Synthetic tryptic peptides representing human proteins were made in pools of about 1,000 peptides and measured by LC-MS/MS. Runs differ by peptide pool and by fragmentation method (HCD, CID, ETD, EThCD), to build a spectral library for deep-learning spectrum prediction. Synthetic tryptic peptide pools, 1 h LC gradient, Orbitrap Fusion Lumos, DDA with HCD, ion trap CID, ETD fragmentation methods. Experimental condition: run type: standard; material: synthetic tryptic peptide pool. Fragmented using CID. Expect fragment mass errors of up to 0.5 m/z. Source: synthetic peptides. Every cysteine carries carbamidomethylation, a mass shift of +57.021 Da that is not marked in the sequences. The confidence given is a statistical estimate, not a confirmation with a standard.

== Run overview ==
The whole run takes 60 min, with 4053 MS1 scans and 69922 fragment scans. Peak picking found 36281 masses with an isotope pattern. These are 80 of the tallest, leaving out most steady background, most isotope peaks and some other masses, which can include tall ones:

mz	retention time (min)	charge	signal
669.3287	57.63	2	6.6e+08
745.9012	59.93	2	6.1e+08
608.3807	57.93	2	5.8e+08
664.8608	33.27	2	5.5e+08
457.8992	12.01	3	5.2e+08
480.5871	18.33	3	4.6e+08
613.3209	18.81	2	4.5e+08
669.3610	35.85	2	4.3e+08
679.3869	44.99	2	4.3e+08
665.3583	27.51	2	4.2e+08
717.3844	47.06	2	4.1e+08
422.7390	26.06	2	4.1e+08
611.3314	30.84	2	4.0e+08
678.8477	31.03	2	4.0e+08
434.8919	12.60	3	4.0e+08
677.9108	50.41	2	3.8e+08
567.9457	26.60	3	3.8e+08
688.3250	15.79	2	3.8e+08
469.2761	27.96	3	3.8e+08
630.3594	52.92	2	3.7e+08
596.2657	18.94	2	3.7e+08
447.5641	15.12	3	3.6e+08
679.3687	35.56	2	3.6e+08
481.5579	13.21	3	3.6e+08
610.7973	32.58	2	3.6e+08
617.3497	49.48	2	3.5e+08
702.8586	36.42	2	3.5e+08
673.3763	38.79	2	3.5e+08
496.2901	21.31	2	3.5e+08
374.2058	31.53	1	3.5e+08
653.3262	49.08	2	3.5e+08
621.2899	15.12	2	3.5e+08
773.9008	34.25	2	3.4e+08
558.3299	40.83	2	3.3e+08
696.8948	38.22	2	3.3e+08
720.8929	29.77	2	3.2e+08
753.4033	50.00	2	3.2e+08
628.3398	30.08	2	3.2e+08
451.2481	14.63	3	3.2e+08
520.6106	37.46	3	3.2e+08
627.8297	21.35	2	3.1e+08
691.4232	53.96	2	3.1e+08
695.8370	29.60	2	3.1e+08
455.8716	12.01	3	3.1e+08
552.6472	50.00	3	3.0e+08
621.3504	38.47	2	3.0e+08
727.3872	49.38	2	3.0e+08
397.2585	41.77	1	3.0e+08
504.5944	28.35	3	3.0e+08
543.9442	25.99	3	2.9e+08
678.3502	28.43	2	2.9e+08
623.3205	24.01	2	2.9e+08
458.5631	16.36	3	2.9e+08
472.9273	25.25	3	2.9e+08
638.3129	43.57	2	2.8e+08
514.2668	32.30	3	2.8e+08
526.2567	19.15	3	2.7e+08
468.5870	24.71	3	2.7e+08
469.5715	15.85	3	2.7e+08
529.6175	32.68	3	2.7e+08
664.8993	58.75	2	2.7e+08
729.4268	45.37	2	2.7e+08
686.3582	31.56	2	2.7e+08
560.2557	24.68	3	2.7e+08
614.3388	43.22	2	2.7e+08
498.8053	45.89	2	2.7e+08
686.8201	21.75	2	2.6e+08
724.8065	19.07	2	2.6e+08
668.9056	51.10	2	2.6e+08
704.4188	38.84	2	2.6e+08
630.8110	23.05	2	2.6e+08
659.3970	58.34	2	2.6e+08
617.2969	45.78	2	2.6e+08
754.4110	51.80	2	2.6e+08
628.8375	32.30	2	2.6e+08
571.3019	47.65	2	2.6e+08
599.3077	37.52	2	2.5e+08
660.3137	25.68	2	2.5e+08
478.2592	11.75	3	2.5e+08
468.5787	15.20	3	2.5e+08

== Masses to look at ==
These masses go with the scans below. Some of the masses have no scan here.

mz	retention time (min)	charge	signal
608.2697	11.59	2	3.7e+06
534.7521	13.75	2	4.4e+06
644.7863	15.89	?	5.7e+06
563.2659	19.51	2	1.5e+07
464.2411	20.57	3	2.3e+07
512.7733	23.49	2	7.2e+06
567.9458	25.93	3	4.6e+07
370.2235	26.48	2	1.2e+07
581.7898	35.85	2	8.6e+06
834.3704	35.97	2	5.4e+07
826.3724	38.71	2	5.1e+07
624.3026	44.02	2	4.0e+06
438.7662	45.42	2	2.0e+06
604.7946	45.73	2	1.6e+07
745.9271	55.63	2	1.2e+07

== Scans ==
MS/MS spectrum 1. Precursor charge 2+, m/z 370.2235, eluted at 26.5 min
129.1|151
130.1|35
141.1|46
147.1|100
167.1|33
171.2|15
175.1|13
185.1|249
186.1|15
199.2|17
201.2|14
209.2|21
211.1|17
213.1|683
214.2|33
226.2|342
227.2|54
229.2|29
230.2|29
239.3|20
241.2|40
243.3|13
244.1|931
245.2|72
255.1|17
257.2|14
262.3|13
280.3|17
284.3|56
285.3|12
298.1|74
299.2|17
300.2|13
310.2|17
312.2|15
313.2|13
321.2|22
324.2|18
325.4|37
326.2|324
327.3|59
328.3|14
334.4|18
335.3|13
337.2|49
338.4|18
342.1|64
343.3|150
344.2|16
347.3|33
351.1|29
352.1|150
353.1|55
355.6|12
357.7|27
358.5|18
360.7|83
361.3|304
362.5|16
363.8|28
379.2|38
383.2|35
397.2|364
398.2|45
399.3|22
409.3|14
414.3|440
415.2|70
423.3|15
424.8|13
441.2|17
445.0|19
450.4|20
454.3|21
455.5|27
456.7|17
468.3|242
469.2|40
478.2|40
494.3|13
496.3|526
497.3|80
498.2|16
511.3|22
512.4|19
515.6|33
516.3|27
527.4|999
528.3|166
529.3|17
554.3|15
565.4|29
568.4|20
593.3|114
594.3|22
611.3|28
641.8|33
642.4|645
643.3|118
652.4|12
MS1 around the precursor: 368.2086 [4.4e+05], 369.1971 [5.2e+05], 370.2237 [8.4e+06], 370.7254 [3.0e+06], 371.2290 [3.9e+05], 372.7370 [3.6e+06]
Assignment: PDIAVPK - 99%
Annotated peaks:
129.1 → y1-H2O
147.1 → y1
185.1 → a2
213.1 → b2
226.2 → y2-H2O
244.1 → y2
298.1 → a3
326.2 → b3
343.3 → y3
361.3 → p-H2O^2+
379.2 → b4-H2O
397.2 → b4
398.2 → b4 isotope
414.3 → y4
415.2 → y4 isotope
468.3 → a5
478.2 → b5-H2O
496.3 → b5
497.3 → b5 isotope
527.4 → y5
528.3 → y5 isotope
565.4 → a6
593.3 → b6
594.3 → b6 isotope
642.4 → y6
643.3 → y6 isotope

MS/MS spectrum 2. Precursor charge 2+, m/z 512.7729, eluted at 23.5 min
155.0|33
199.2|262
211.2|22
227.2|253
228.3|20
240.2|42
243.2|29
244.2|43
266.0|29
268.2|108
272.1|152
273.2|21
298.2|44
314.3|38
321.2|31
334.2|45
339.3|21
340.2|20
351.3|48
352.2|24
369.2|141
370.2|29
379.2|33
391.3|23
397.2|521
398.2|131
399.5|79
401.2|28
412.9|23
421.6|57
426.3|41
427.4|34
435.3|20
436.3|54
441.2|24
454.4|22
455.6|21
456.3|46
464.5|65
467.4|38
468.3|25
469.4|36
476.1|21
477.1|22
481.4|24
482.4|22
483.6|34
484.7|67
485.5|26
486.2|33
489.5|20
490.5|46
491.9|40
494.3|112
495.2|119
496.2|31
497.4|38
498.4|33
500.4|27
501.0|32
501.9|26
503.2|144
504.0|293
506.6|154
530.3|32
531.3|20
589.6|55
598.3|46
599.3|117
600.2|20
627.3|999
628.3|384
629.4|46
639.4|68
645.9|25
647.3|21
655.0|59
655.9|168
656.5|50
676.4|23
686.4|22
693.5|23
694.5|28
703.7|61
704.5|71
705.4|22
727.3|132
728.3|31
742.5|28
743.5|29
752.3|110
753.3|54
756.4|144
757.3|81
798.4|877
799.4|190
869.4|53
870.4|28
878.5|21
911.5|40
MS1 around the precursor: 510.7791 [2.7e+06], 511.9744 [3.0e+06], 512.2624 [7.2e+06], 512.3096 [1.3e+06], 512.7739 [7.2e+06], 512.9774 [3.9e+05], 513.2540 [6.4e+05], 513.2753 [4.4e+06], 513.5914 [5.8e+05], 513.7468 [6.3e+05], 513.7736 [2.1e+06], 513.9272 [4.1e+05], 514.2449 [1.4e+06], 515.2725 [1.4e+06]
Assignment: LLAQYDSSK - 99%
Annotated peaks:
199.2 → a2
227.2 → b2
298.2 → b3
321.2 → y3
426.3 → b4
436.3 → y4
504.0 → p-H2O^2+
599.3 → y5
600.2 → y5 isotope
686.4 → b6-H2O
704.5 → b6
705.4 → b6 isotope
727.3 → y6
728.3 → y6 isotope
798.4 → y7
799.4 → y7 isotope
878.5 → b8
911.5 → y8

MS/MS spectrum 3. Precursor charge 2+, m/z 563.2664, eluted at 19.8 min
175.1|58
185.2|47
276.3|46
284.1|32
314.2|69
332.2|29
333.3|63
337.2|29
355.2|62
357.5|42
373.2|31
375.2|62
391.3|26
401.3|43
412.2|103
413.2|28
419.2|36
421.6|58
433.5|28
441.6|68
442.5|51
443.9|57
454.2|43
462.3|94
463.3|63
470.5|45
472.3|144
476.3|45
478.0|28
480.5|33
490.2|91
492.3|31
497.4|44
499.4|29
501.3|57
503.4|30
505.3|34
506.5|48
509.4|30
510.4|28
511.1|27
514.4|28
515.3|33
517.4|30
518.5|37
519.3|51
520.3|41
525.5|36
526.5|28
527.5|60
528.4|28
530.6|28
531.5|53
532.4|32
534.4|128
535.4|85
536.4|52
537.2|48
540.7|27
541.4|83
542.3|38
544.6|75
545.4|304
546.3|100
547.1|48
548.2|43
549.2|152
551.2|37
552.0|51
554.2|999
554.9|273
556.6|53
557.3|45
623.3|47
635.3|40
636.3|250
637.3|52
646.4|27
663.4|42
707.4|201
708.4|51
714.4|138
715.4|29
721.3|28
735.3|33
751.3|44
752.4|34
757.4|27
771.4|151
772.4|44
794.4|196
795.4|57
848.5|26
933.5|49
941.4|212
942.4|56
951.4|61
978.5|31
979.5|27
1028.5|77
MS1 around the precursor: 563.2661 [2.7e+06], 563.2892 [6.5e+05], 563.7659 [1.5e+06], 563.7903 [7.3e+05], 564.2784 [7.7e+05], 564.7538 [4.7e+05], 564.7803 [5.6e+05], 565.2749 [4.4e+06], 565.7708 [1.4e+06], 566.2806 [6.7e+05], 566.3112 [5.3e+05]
Assignment: PSFSASSEGTR - 99%
Annotated peaks:
175.1 → y1
185.2 → b2
276.3 → y2
314.2 → b3-H2O
332.2 → b3
333.3 → y3
391.3 → a4
419.2 → b4
462.3 → y4
472.3 → b5-H2O
490.2 → b5
549.2 → y5
554.2 → p-H2O^2+
636.3 → y6
637.3 → y6 isotope
646.4 → b7-H2O
707.4 → y7
708.4 → y7 isotope
794.4 → y8
795.4 → y8 isotope
933.5 → b10-H2O
941.4 → y9
942.4 → y9 isotope
951.4 → b10
1028.5 → y10

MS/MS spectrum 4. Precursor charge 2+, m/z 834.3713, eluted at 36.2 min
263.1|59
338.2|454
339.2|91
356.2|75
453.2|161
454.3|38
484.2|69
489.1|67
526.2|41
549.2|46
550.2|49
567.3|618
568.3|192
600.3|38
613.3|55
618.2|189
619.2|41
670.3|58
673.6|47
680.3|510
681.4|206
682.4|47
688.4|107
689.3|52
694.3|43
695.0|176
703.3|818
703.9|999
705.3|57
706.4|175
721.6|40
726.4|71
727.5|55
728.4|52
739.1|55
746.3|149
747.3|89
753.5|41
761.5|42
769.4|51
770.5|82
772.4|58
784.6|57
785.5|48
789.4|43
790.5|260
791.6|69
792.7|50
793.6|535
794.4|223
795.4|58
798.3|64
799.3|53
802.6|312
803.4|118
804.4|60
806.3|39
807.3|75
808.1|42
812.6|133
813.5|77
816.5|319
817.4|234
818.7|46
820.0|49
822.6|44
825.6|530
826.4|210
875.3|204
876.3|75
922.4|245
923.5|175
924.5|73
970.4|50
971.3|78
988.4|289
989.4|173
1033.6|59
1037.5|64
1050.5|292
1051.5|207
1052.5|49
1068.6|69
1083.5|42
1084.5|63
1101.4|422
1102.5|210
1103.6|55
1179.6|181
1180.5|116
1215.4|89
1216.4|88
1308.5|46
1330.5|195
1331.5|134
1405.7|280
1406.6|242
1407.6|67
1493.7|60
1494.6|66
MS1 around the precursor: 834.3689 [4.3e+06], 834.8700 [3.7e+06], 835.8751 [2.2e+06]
Assignment: M[Oxidation]DPEEQELLNDYR - 99%
Annotated peaks:
263.1 → b2
338.2 → y2
453.2 → y3
454.3 → y3 isotope
489.1 → b4
549.2 → y4-H2O
550.2 → y4-NH3
567.3 → y4
568.3 → y4 isotope
600.3 → b5-H2O
618.2 → b5
619.2 → b5 isotope
680.3 → y5
681.4 → y5 isotope
703.3 → y11^2+
746.3 → b6
747.3 → b6 isotope
793.6 → y6
794.4 → y6 isotope
825.6 → p-H2O^2+
875.3 → b7
876.3 → b7 isotope
922.4 → y7
923.5 → y7 isotope
970.4 → b8-H2O
971.3 → b8-NH3
988.4 → b8
989.4 → b8 isotope
1033.6 → y8-NH3
1050.5 → y8
1051.5 → y8 isotope
1083.5 → b9-H2O
1084.5 → b9-NH3
1101.4 → b9
1102.5 → b9 isotope
1179.6 → y9
1180.5 → y9 isotope
1215.4 → b10
1308.5 → y10
1330.5 → b11
1331.5 → b11 isotope
1405.7 → y11
1406.6 → y11 isotope
1493.7 → b12
1494.6 → b12 isotope

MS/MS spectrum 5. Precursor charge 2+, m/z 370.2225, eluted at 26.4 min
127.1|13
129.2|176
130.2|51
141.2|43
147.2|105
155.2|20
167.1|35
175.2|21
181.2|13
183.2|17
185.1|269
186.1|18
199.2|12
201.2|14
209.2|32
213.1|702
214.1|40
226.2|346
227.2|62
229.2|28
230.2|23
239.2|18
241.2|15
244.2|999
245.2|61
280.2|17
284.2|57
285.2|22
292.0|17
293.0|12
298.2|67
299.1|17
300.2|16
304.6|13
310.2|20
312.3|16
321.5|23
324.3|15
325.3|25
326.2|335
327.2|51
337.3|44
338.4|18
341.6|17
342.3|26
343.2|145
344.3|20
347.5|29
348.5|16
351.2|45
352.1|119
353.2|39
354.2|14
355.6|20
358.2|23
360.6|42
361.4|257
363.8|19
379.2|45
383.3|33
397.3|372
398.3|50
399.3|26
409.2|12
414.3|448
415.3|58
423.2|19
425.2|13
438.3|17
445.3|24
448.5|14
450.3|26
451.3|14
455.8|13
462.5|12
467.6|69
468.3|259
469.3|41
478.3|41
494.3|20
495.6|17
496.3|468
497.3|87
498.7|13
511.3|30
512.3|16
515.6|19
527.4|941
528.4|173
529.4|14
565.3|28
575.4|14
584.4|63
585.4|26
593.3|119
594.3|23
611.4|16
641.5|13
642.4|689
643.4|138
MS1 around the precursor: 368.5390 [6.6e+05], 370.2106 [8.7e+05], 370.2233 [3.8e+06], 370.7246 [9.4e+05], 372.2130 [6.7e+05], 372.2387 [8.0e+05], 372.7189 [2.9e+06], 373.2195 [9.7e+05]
Same precursor as scan 1 and at about the same time. Shared peaks include that scan's b5, b6, y1, y2, y3, y4, y5 and y6.
Assignment: PDIAVPK - 99%
Annotated peaks:
129.2 → y1-H2O
147.2 → y1
185.1 → a2
213.1 → b2
226.2 → y2-H2O
244.2 → y2
298.2 → a3
326.2 → b3
343.2 → y3
361.4 → p-H2O^2+
379.2 → b4-H2O
397.3 → b4
398.3 → b4 isotope
414.3 → y4
415.3 → y4 isotope
468.3 → a5
478.3 → b5-H2O
496.3 → b5
497.3 → b5 isotope
527.4 → y5
528.4 → y5 isotope
593.3 → b6
594.3 → b6 isotope
642.4 → y6
643.4 → y6 isotope

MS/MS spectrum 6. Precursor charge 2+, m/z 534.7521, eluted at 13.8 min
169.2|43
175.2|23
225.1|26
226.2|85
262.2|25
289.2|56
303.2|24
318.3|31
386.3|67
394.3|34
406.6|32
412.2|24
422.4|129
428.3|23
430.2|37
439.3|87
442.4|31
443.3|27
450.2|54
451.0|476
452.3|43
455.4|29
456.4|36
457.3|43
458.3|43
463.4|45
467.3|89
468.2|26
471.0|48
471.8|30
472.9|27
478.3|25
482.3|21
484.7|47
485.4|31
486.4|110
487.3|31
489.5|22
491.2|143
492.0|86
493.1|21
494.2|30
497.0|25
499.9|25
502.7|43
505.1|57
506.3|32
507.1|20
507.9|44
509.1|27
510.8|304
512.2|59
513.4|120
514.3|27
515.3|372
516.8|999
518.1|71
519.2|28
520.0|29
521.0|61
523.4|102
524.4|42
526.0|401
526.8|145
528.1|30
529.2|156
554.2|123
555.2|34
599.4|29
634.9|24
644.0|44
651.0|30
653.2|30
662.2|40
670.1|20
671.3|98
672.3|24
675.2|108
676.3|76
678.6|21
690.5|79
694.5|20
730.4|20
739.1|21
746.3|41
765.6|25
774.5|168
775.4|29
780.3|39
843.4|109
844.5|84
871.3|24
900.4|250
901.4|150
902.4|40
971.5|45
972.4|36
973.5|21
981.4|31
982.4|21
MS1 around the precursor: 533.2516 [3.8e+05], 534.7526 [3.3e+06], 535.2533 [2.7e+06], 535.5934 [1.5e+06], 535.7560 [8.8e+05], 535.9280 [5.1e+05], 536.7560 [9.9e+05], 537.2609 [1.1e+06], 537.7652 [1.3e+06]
Assignment: PAGPACPEGGR - 99%
Annotated peaks:
169.2 → b2
175.2 → y1
226.2 → b3
289.2 → y3
422.4 → y8^2+
451.0 → y9^2+
486.4 → y10^2+
515.3 → y5
526.0 → p-H2O^2+
554.2 → b6
555.2 → b6 isotope
675.2 → y6
746.3 → y7
780.3 → b8
843.4 → y8
900.4 → y9
901.4 → y9 isotope
971.5 → y10

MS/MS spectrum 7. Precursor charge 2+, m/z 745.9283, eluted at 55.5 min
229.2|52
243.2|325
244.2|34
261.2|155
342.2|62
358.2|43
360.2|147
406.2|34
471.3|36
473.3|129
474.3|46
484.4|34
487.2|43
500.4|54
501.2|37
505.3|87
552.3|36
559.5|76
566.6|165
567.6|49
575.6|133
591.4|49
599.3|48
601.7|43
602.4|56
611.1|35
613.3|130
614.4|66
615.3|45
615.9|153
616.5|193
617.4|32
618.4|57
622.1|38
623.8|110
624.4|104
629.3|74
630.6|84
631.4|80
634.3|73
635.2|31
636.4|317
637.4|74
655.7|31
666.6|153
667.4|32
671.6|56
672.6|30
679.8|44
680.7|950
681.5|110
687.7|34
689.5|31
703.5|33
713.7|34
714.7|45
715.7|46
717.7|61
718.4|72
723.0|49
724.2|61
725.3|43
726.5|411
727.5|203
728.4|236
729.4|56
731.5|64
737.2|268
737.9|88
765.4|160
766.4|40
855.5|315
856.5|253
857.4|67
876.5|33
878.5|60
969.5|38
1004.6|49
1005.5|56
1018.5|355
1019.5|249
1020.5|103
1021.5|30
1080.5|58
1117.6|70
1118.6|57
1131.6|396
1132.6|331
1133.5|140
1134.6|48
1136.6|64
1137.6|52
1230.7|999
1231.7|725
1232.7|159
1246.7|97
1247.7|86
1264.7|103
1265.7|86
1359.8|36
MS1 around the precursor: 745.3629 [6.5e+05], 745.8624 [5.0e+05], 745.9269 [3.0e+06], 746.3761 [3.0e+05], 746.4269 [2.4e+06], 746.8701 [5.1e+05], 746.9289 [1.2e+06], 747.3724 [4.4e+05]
Assignment: IIKEEIEYLVEL - 99%
Annotated peaks:
243.2 → y2-H2O
261.2 → y2
342.2 → y3-H2O
360.2 → y3
473.3 → y4
474.3 → y4 isotope
484.4 → b4
566.6 → b9^2+
613.3 → b5
614.4 → b5 isotope
615.9 → b10^2+
618.4 → y5-H2O
623.8 → y10-H2O^2+
636.4 → y5
637.4 → y5 isotope
680.7 → b11^2+ or y11-H2O^2+
726.5 → b6
727.5 → b6 isotope
737.2 → p-H2O^2+
765.4 → y6
766.4 → y6 isotope
855.5 → b7
878.5 → y7
1018.5 → b8
1019.5 → b8 isotope
1131.6 → b9
1132.6 → b9 isotope
1136.6 → y9
1137.6 → y9 isotope
1230.7 → b10
1231.7 → b10 isotope
1246.7 → y10-H2O
1264.7 → y10
1265.7 → y10 isotope

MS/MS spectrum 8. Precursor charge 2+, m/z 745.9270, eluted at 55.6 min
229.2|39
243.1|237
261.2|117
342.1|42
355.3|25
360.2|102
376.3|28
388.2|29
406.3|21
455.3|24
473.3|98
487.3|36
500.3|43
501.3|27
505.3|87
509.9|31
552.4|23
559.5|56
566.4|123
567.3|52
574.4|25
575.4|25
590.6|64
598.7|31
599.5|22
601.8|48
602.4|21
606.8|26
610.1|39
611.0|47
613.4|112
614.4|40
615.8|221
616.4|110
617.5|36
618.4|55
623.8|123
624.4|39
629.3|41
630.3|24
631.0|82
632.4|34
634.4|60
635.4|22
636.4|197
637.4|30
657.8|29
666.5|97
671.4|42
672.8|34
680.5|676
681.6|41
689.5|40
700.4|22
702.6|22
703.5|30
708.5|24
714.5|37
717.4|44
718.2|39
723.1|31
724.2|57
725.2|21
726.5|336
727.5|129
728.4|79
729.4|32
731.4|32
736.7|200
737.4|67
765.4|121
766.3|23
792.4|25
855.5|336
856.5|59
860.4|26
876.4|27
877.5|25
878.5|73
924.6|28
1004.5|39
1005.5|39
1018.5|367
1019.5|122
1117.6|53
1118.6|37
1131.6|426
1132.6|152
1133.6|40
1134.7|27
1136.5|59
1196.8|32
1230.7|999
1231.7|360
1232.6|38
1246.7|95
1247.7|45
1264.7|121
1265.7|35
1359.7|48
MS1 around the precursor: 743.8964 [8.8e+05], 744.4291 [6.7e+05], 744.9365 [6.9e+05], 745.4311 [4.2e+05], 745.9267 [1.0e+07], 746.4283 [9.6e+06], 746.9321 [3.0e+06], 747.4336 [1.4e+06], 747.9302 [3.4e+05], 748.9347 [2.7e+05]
Same precursor as scan 7 and at about the same time. Shared peaks include scan 7's y2, y3, y4, y5, y6, y7, y9 and y10.
Assignment: IIKEEIEYLVEL - 99%
Annotated peaks:
243.1 → y2-H2O
261.2 → y2
355.3 → b3
360.2 → y3
455.3 → y4-H2O
473.3 → y4
566.4 → b9^2+
613.4 → b5
614.4 → b5 isotope
615.8 → b10^2+
618.4 → y5-H2O
623.8 → y10-H2O^2+
636.4 → y5
637.4 → y5 isotope
680.5 → b11^2+ or y11-H2O^2+
708.5 → b6-H2O
726.5 → b6
727.5 → b6 isotope
736.7 → p-H2O^2+
765.4 → y6
766.3 → y6 isotope
855.5 → b7
856.5 → b7 isotope
860.4 → y7-H2O
878.5 → y7
1018.5 → b8
1019.5 → b8 isotope
1131.6 → b9
1132.6 → b9 isotope
1136.5 → y9
1230.7 → b10
1231.7 → b10 isotope
1246.7 → y10-H2O
1264.7 → y10
1265.7 → y10 isotope

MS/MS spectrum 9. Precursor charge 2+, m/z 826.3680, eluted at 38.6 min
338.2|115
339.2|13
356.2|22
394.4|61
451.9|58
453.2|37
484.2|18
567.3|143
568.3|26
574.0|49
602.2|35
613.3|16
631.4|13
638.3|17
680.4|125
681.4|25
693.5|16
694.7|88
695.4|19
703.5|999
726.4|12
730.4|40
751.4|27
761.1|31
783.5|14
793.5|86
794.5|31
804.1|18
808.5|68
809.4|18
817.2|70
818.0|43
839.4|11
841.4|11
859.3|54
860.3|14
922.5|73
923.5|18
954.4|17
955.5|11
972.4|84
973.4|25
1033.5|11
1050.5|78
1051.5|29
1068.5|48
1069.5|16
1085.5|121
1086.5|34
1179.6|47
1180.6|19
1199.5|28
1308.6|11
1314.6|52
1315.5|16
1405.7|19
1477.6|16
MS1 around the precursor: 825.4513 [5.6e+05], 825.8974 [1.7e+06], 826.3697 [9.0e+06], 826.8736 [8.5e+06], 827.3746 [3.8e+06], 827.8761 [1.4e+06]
Relative to scan 4, this peptide measures about 16.01 Da lighter. Shared peaks include scan 4's y3, y4, y5, y6, y7, y8, y9 and y11^2+. Shifted by that mass: scan 4's b5 to 602.2, b6 to 730.4, b7 to 859.3, b8 to 972.4, b9 to 1085.5.
Assignment: MDPEEQELLNDYR - 90%
Annotated peaks:
338.2 → y2
453.2 → y3
567.3 → y4
568.3 → y4 isotope
602.2 → b5
680.4 → y5
681.4 → y5 isotope
694.7 → y11-H2O^2+
703.5 → y11^2+
730.4 → b6
761.1 → y12^2+
793.5 → y6
794.5 → y6 isotope
859.3 → b7
860.3 → b7 isotope
922.5 → y7
923.5 → y7 isotope
954.4 → b8-H2O
972.4 → b8
973.4 → b8 isotope
1050.5 → y8
1051.5 → y8 isotope
1068.5 → b9-NH3
1069.5 → b9-NH3 isotope
1085.5 → b9
1086.5 → b9 isotope
1179.6 → y9
1180.6 → y9 isotope
1199.5 → b10
1314.6 → b11
1315.5 → b11 isotope
1477.6 → b12

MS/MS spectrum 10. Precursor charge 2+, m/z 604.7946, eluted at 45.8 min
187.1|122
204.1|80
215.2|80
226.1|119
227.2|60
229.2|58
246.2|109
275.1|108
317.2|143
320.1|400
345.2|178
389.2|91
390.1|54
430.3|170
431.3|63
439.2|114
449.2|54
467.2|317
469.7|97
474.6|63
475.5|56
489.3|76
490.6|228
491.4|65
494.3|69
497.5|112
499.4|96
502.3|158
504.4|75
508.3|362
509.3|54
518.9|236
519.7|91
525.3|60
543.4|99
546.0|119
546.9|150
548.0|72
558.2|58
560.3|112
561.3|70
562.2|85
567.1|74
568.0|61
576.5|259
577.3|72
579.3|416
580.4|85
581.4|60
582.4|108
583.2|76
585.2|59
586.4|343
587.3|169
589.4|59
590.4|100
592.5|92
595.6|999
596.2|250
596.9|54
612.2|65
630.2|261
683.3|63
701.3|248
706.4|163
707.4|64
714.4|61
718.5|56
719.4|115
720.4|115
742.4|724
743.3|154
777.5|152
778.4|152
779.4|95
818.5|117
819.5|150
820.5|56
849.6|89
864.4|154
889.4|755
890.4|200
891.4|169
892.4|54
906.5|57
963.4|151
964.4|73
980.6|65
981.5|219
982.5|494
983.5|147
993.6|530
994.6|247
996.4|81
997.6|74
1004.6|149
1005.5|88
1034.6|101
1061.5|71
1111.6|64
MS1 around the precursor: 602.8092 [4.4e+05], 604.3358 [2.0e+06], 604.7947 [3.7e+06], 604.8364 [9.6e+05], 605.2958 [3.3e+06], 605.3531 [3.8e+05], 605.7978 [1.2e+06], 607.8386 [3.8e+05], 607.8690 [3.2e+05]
Assignment: DGFFYAYVAR - 99%
Annotated peaks:
229.2 → y2-NH3
246.2 → y2
320.1 → b3
345.2 → y3
439.2 → a4
449.2 → b4-H2O
467.2 → b4
508.3 → y4
509.3 → y4 isotope
518.9 → y8^2+
579.3 → y5
580.4 → y5 isotope
595.6 → p-H2O^2+
612.2 → b5-H2O
630.2 → b5
683.3 → b6-H2O
701.3 → b6
742.4 → y6
743.3 → y6 isotope
864.4 → b7
889.4 → y7
890.4 → y7 isotope
963.4 → b8
964.4 → b8 isotope
1034.6 → b9

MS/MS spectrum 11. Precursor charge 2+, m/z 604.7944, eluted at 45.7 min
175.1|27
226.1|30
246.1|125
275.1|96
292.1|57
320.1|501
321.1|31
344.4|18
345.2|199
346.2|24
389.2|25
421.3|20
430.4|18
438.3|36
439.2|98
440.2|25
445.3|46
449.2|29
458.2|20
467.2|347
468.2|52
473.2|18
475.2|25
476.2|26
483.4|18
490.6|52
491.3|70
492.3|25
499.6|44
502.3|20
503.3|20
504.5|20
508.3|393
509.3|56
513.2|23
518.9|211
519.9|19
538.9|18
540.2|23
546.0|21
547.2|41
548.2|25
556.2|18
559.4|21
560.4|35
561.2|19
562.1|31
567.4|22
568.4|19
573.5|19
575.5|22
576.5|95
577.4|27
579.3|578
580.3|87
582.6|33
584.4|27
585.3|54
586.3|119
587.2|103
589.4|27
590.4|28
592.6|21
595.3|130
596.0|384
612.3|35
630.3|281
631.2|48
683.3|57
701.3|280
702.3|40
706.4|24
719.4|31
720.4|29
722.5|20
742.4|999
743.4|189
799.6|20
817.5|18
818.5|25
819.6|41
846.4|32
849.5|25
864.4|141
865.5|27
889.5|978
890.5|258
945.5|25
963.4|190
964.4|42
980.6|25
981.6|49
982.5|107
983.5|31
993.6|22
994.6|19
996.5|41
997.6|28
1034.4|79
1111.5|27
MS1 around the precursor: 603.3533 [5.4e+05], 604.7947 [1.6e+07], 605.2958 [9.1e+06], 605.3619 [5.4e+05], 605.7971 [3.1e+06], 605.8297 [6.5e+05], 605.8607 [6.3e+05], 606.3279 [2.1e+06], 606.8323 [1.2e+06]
The same precursor as scan 10 and at about the same time. The peaks in common include that scan's b9, y2, y3, y4, y5, y6, y7 and y8^2+.
Assignment: DGFFYAYVAR - 99%
Annotated peaks:
175.1 → y1
246.1 → y2
292.1 → a3
320.1 → b3
345.2 → y3
439.2 → a4
445.3 → y7^2+
449.2 → b4-H2O
467.2 → b4
468.2 → b4 isotope
491.3 → y4-NH3
492.3 → y4-NH3 isotope
508.3 → y4
509.3 → y4 isotope
518.9 → y8^2+
579.3 → y5
580.3 → y5 isotope
596.0 → p-H2O^2+
612.3 → b5-H2O
630.3 → b5
631.2 → b5 isotope
683.3 → b6-H2O
701.3 → b6
702.3 → b6 isotope
742.4 → y6
743.4 → y6 isotope
846.4 → b7-H2O
864.4 → b7
865.5 → b7 isotope
889.5 → y7
890.5 → y7 isotope
945.5 → b8-H2O
963.4 → b8
964.4 → b8 isotope
1034.4 → b9

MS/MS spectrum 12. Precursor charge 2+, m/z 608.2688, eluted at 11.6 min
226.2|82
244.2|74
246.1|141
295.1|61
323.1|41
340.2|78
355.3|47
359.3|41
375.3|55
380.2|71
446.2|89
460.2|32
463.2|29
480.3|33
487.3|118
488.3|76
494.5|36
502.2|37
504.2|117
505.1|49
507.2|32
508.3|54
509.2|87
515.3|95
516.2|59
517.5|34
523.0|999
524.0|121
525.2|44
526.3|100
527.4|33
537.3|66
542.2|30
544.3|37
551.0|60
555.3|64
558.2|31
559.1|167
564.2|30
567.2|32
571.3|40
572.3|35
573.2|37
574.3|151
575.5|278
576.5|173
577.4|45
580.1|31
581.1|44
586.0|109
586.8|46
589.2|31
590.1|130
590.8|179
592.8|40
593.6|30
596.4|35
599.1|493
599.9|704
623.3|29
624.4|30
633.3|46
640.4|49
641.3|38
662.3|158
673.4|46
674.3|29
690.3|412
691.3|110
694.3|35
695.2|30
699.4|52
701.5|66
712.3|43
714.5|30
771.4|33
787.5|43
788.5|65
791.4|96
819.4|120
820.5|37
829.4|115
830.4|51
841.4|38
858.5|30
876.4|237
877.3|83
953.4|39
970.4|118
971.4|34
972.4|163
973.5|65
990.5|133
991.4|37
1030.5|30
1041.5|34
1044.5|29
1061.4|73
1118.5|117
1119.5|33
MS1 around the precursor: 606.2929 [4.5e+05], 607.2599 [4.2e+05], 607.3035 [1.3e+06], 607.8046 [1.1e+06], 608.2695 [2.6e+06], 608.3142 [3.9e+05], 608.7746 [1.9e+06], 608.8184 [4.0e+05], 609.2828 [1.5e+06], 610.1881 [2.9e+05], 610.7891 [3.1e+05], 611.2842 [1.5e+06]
Assignment: PGANGEGEEEAR - 99%
Annotated peaks:
226.2 → b3
246.1 → y2
323.1 → b4-NH3
340.2 → b4
375.3 → y3
380.2 → b5-NH3
504.2 → y4
505.1 → y4 isotope
508.3 → b6-H2O
509.2 → b6-NH3
526.3 → b6
527.4 → b6 isotope
555.3 → a7
599.1 → p-H2O^2+
633.3 → y5
690.3 → y6
691.3 → y6 isotope
694.3 → b8-H2O
712.3 → b8
819.4 → y7
820.5 → y7 isotope
841.4 → b9
876.4 → y8
877.3 → y8 isotope
953.4 → b10-NH3
970.4 → b10
971.4 → b10 isotope
972.4 → y9-H2O
990.5 → y9
991.4 → y9 isotope
1041.5 → b11
1061.4 → y10
1118.5 → y11
1119.5 → y11 isotope

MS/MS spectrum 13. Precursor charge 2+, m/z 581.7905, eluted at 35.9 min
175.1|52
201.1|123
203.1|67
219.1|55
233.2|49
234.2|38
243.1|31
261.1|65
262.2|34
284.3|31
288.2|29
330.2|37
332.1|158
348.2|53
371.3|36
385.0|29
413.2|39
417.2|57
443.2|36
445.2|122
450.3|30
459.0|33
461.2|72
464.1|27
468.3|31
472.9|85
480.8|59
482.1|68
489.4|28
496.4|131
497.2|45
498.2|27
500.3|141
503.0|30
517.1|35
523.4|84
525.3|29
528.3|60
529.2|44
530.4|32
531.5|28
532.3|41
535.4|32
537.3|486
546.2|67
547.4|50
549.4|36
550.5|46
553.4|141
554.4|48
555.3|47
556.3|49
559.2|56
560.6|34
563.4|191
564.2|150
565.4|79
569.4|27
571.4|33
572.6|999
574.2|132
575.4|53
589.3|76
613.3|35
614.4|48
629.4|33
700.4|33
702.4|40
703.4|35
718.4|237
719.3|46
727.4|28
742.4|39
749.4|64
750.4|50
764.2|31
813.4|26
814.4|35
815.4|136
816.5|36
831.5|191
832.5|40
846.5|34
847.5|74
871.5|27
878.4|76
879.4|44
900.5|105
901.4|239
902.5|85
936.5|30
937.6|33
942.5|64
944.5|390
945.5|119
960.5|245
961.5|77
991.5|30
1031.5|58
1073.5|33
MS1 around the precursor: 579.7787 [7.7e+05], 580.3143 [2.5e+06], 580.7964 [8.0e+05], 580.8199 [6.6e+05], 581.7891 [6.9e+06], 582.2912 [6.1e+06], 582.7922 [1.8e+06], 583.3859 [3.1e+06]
Assignment: MAELEKLEEA - 99%
Annotated peaks:
175.1 → a2
201.1 → y2-H2O
203.1 → b2
219.1 → y2
332.1 → b3
348.2 → y3
417.2 → a4
443.2 → y4-H2O
445.2 → b4
461.2 → y4
472.9 → b8^2+
537.3 → b9^2+
556.3 → b5-H2O
571.4 → y5-H2O
572.6 → p-H2O^2+
574.2 → b5
575.4 → b5 isotope
589.3 → y5
700.4 → y6-H2O
702.4 → b6
718.4 → y6
719.3 → y6 isotope
813.4 → y7-H2O
814.4 → y7-NH3
815.4 → b7
816.5 → b7 isotope
831.5 → y7
832.5 → y7 isotope
942.5 → y8-H2O
944.5 → b8
945.5 → b8 isotope
960.5 → y8
961.5 → y8 isotope
1031.5 → y9
1073.5 → b9

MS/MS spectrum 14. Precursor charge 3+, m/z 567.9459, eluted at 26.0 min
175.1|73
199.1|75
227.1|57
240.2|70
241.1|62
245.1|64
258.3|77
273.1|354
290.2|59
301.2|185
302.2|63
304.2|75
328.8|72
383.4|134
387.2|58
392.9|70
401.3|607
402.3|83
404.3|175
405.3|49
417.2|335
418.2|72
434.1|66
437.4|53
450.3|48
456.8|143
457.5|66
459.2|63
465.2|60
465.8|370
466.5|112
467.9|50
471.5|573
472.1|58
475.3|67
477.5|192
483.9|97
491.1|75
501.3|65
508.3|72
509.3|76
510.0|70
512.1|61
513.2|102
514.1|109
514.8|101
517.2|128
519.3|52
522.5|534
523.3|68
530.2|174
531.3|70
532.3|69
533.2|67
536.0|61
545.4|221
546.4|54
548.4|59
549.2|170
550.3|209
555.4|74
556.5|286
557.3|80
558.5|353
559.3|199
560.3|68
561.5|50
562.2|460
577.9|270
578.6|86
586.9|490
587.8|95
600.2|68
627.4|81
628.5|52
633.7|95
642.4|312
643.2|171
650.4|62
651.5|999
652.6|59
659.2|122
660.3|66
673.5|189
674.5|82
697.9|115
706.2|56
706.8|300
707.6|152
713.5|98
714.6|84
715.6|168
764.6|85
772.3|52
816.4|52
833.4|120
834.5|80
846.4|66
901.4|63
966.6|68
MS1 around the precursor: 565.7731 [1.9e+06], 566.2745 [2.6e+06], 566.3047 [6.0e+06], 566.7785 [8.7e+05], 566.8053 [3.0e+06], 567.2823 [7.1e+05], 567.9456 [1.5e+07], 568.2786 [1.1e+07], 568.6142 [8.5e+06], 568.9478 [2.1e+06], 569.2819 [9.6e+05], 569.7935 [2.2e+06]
Assignment: ASEALGGEGTARGPGDTR - 90%
Annotated peaks:
175.1 → y1
273.1 → y5^2+
465.8 → y9^2+
472.1 → b5
545.4 → y5
546.4 → y5 isotope
562.2 → p-H2O^3+
764.6 → b17^2+

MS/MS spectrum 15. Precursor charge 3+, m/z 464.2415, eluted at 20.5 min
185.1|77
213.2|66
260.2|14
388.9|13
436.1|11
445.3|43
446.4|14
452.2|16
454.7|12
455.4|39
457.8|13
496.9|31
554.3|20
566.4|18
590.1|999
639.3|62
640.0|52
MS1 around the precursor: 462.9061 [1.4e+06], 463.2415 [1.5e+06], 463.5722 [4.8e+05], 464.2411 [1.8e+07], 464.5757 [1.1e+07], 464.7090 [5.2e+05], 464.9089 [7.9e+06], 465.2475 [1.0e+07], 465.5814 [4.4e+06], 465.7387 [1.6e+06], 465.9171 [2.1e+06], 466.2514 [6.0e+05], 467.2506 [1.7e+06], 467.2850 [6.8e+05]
Assignment: IVADSECRAELK - 99%
Annotated peaks:
185.1 → a2
213.2 → b2
496.9 → y8^2+
590.1 → y10^2+
639.3 → y11^2+

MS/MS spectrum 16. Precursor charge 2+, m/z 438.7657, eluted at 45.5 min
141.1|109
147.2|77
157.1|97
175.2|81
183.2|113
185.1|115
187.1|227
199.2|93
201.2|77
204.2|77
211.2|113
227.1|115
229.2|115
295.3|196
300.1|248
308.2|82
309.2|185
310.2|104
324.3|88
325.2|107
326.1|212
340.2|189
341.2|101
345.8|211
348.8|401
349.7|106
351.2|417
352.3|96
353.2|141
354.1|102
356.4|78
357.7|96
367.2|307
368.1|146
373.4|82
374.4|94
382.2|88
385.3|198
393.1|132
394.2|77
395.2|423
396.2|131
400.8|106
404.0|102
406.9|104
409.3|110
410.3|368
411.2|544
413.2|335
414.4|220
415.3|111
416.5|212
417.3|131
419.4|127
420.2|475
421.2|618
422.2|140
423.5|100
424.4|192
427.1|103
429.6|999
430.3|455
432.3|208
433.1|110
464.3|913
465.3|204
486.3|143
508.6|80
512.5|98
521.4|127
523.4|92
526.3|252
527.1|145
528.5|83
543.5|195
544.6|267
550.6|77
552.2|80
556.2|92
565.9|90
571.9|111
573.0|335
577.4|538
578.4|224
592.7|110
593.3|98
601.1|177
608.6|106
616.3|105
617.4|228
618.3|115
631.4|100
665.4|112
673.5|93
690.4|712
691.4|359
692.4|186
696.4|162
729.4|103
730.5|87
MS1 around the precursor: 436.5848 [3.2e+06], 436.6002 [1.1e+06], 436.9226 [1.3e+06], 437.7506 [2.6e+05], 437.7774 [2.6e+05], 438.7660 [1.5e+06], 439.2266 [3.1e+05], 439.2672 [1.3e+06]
Assignment: ADLLIFGK - 99%
Annotated peaks:
147.2 → y1
187.1 → b2
204.2 → y2
300.1 → b3
351.2 → y3
352.3 → y3 isotope
395.2 → b4-H2O
396.2 → b4-H2O isotope
413.2 → b4
429.6 → p-H2O^2+
464.3 → y4
465.3 → y4 isotope
526.3 → b5
577.4 → y5
578.4 → y5 isotope
690.4 → y6
691.4 → y6 isotope

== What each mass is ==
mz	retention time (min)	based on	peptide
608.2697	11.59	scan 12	PGANGEGEEEAR
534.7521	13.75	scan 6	PAGPACPEGGR
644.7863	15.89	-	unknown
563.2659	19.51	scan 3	PSFSASSEGTR
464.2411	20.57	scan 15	IVADSECRAELK
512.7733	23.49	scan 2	LLAQYDSSK
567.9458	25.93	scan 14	ASEALGGEGTARGPGDTR
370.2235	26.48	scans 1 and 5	PDIAVPK
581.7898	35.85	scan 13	MAELEKLEEA
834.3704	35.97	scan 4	M[Oxidation]DPEEQELLNDYR
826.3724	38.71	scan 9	MDPEEQELLNDYR
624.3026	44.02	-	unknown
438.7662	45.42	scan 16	ADLLIFGK
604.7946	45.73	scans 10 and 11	DGFFYAYVAR
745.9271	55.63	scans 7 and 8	IIKEEIEYLVEL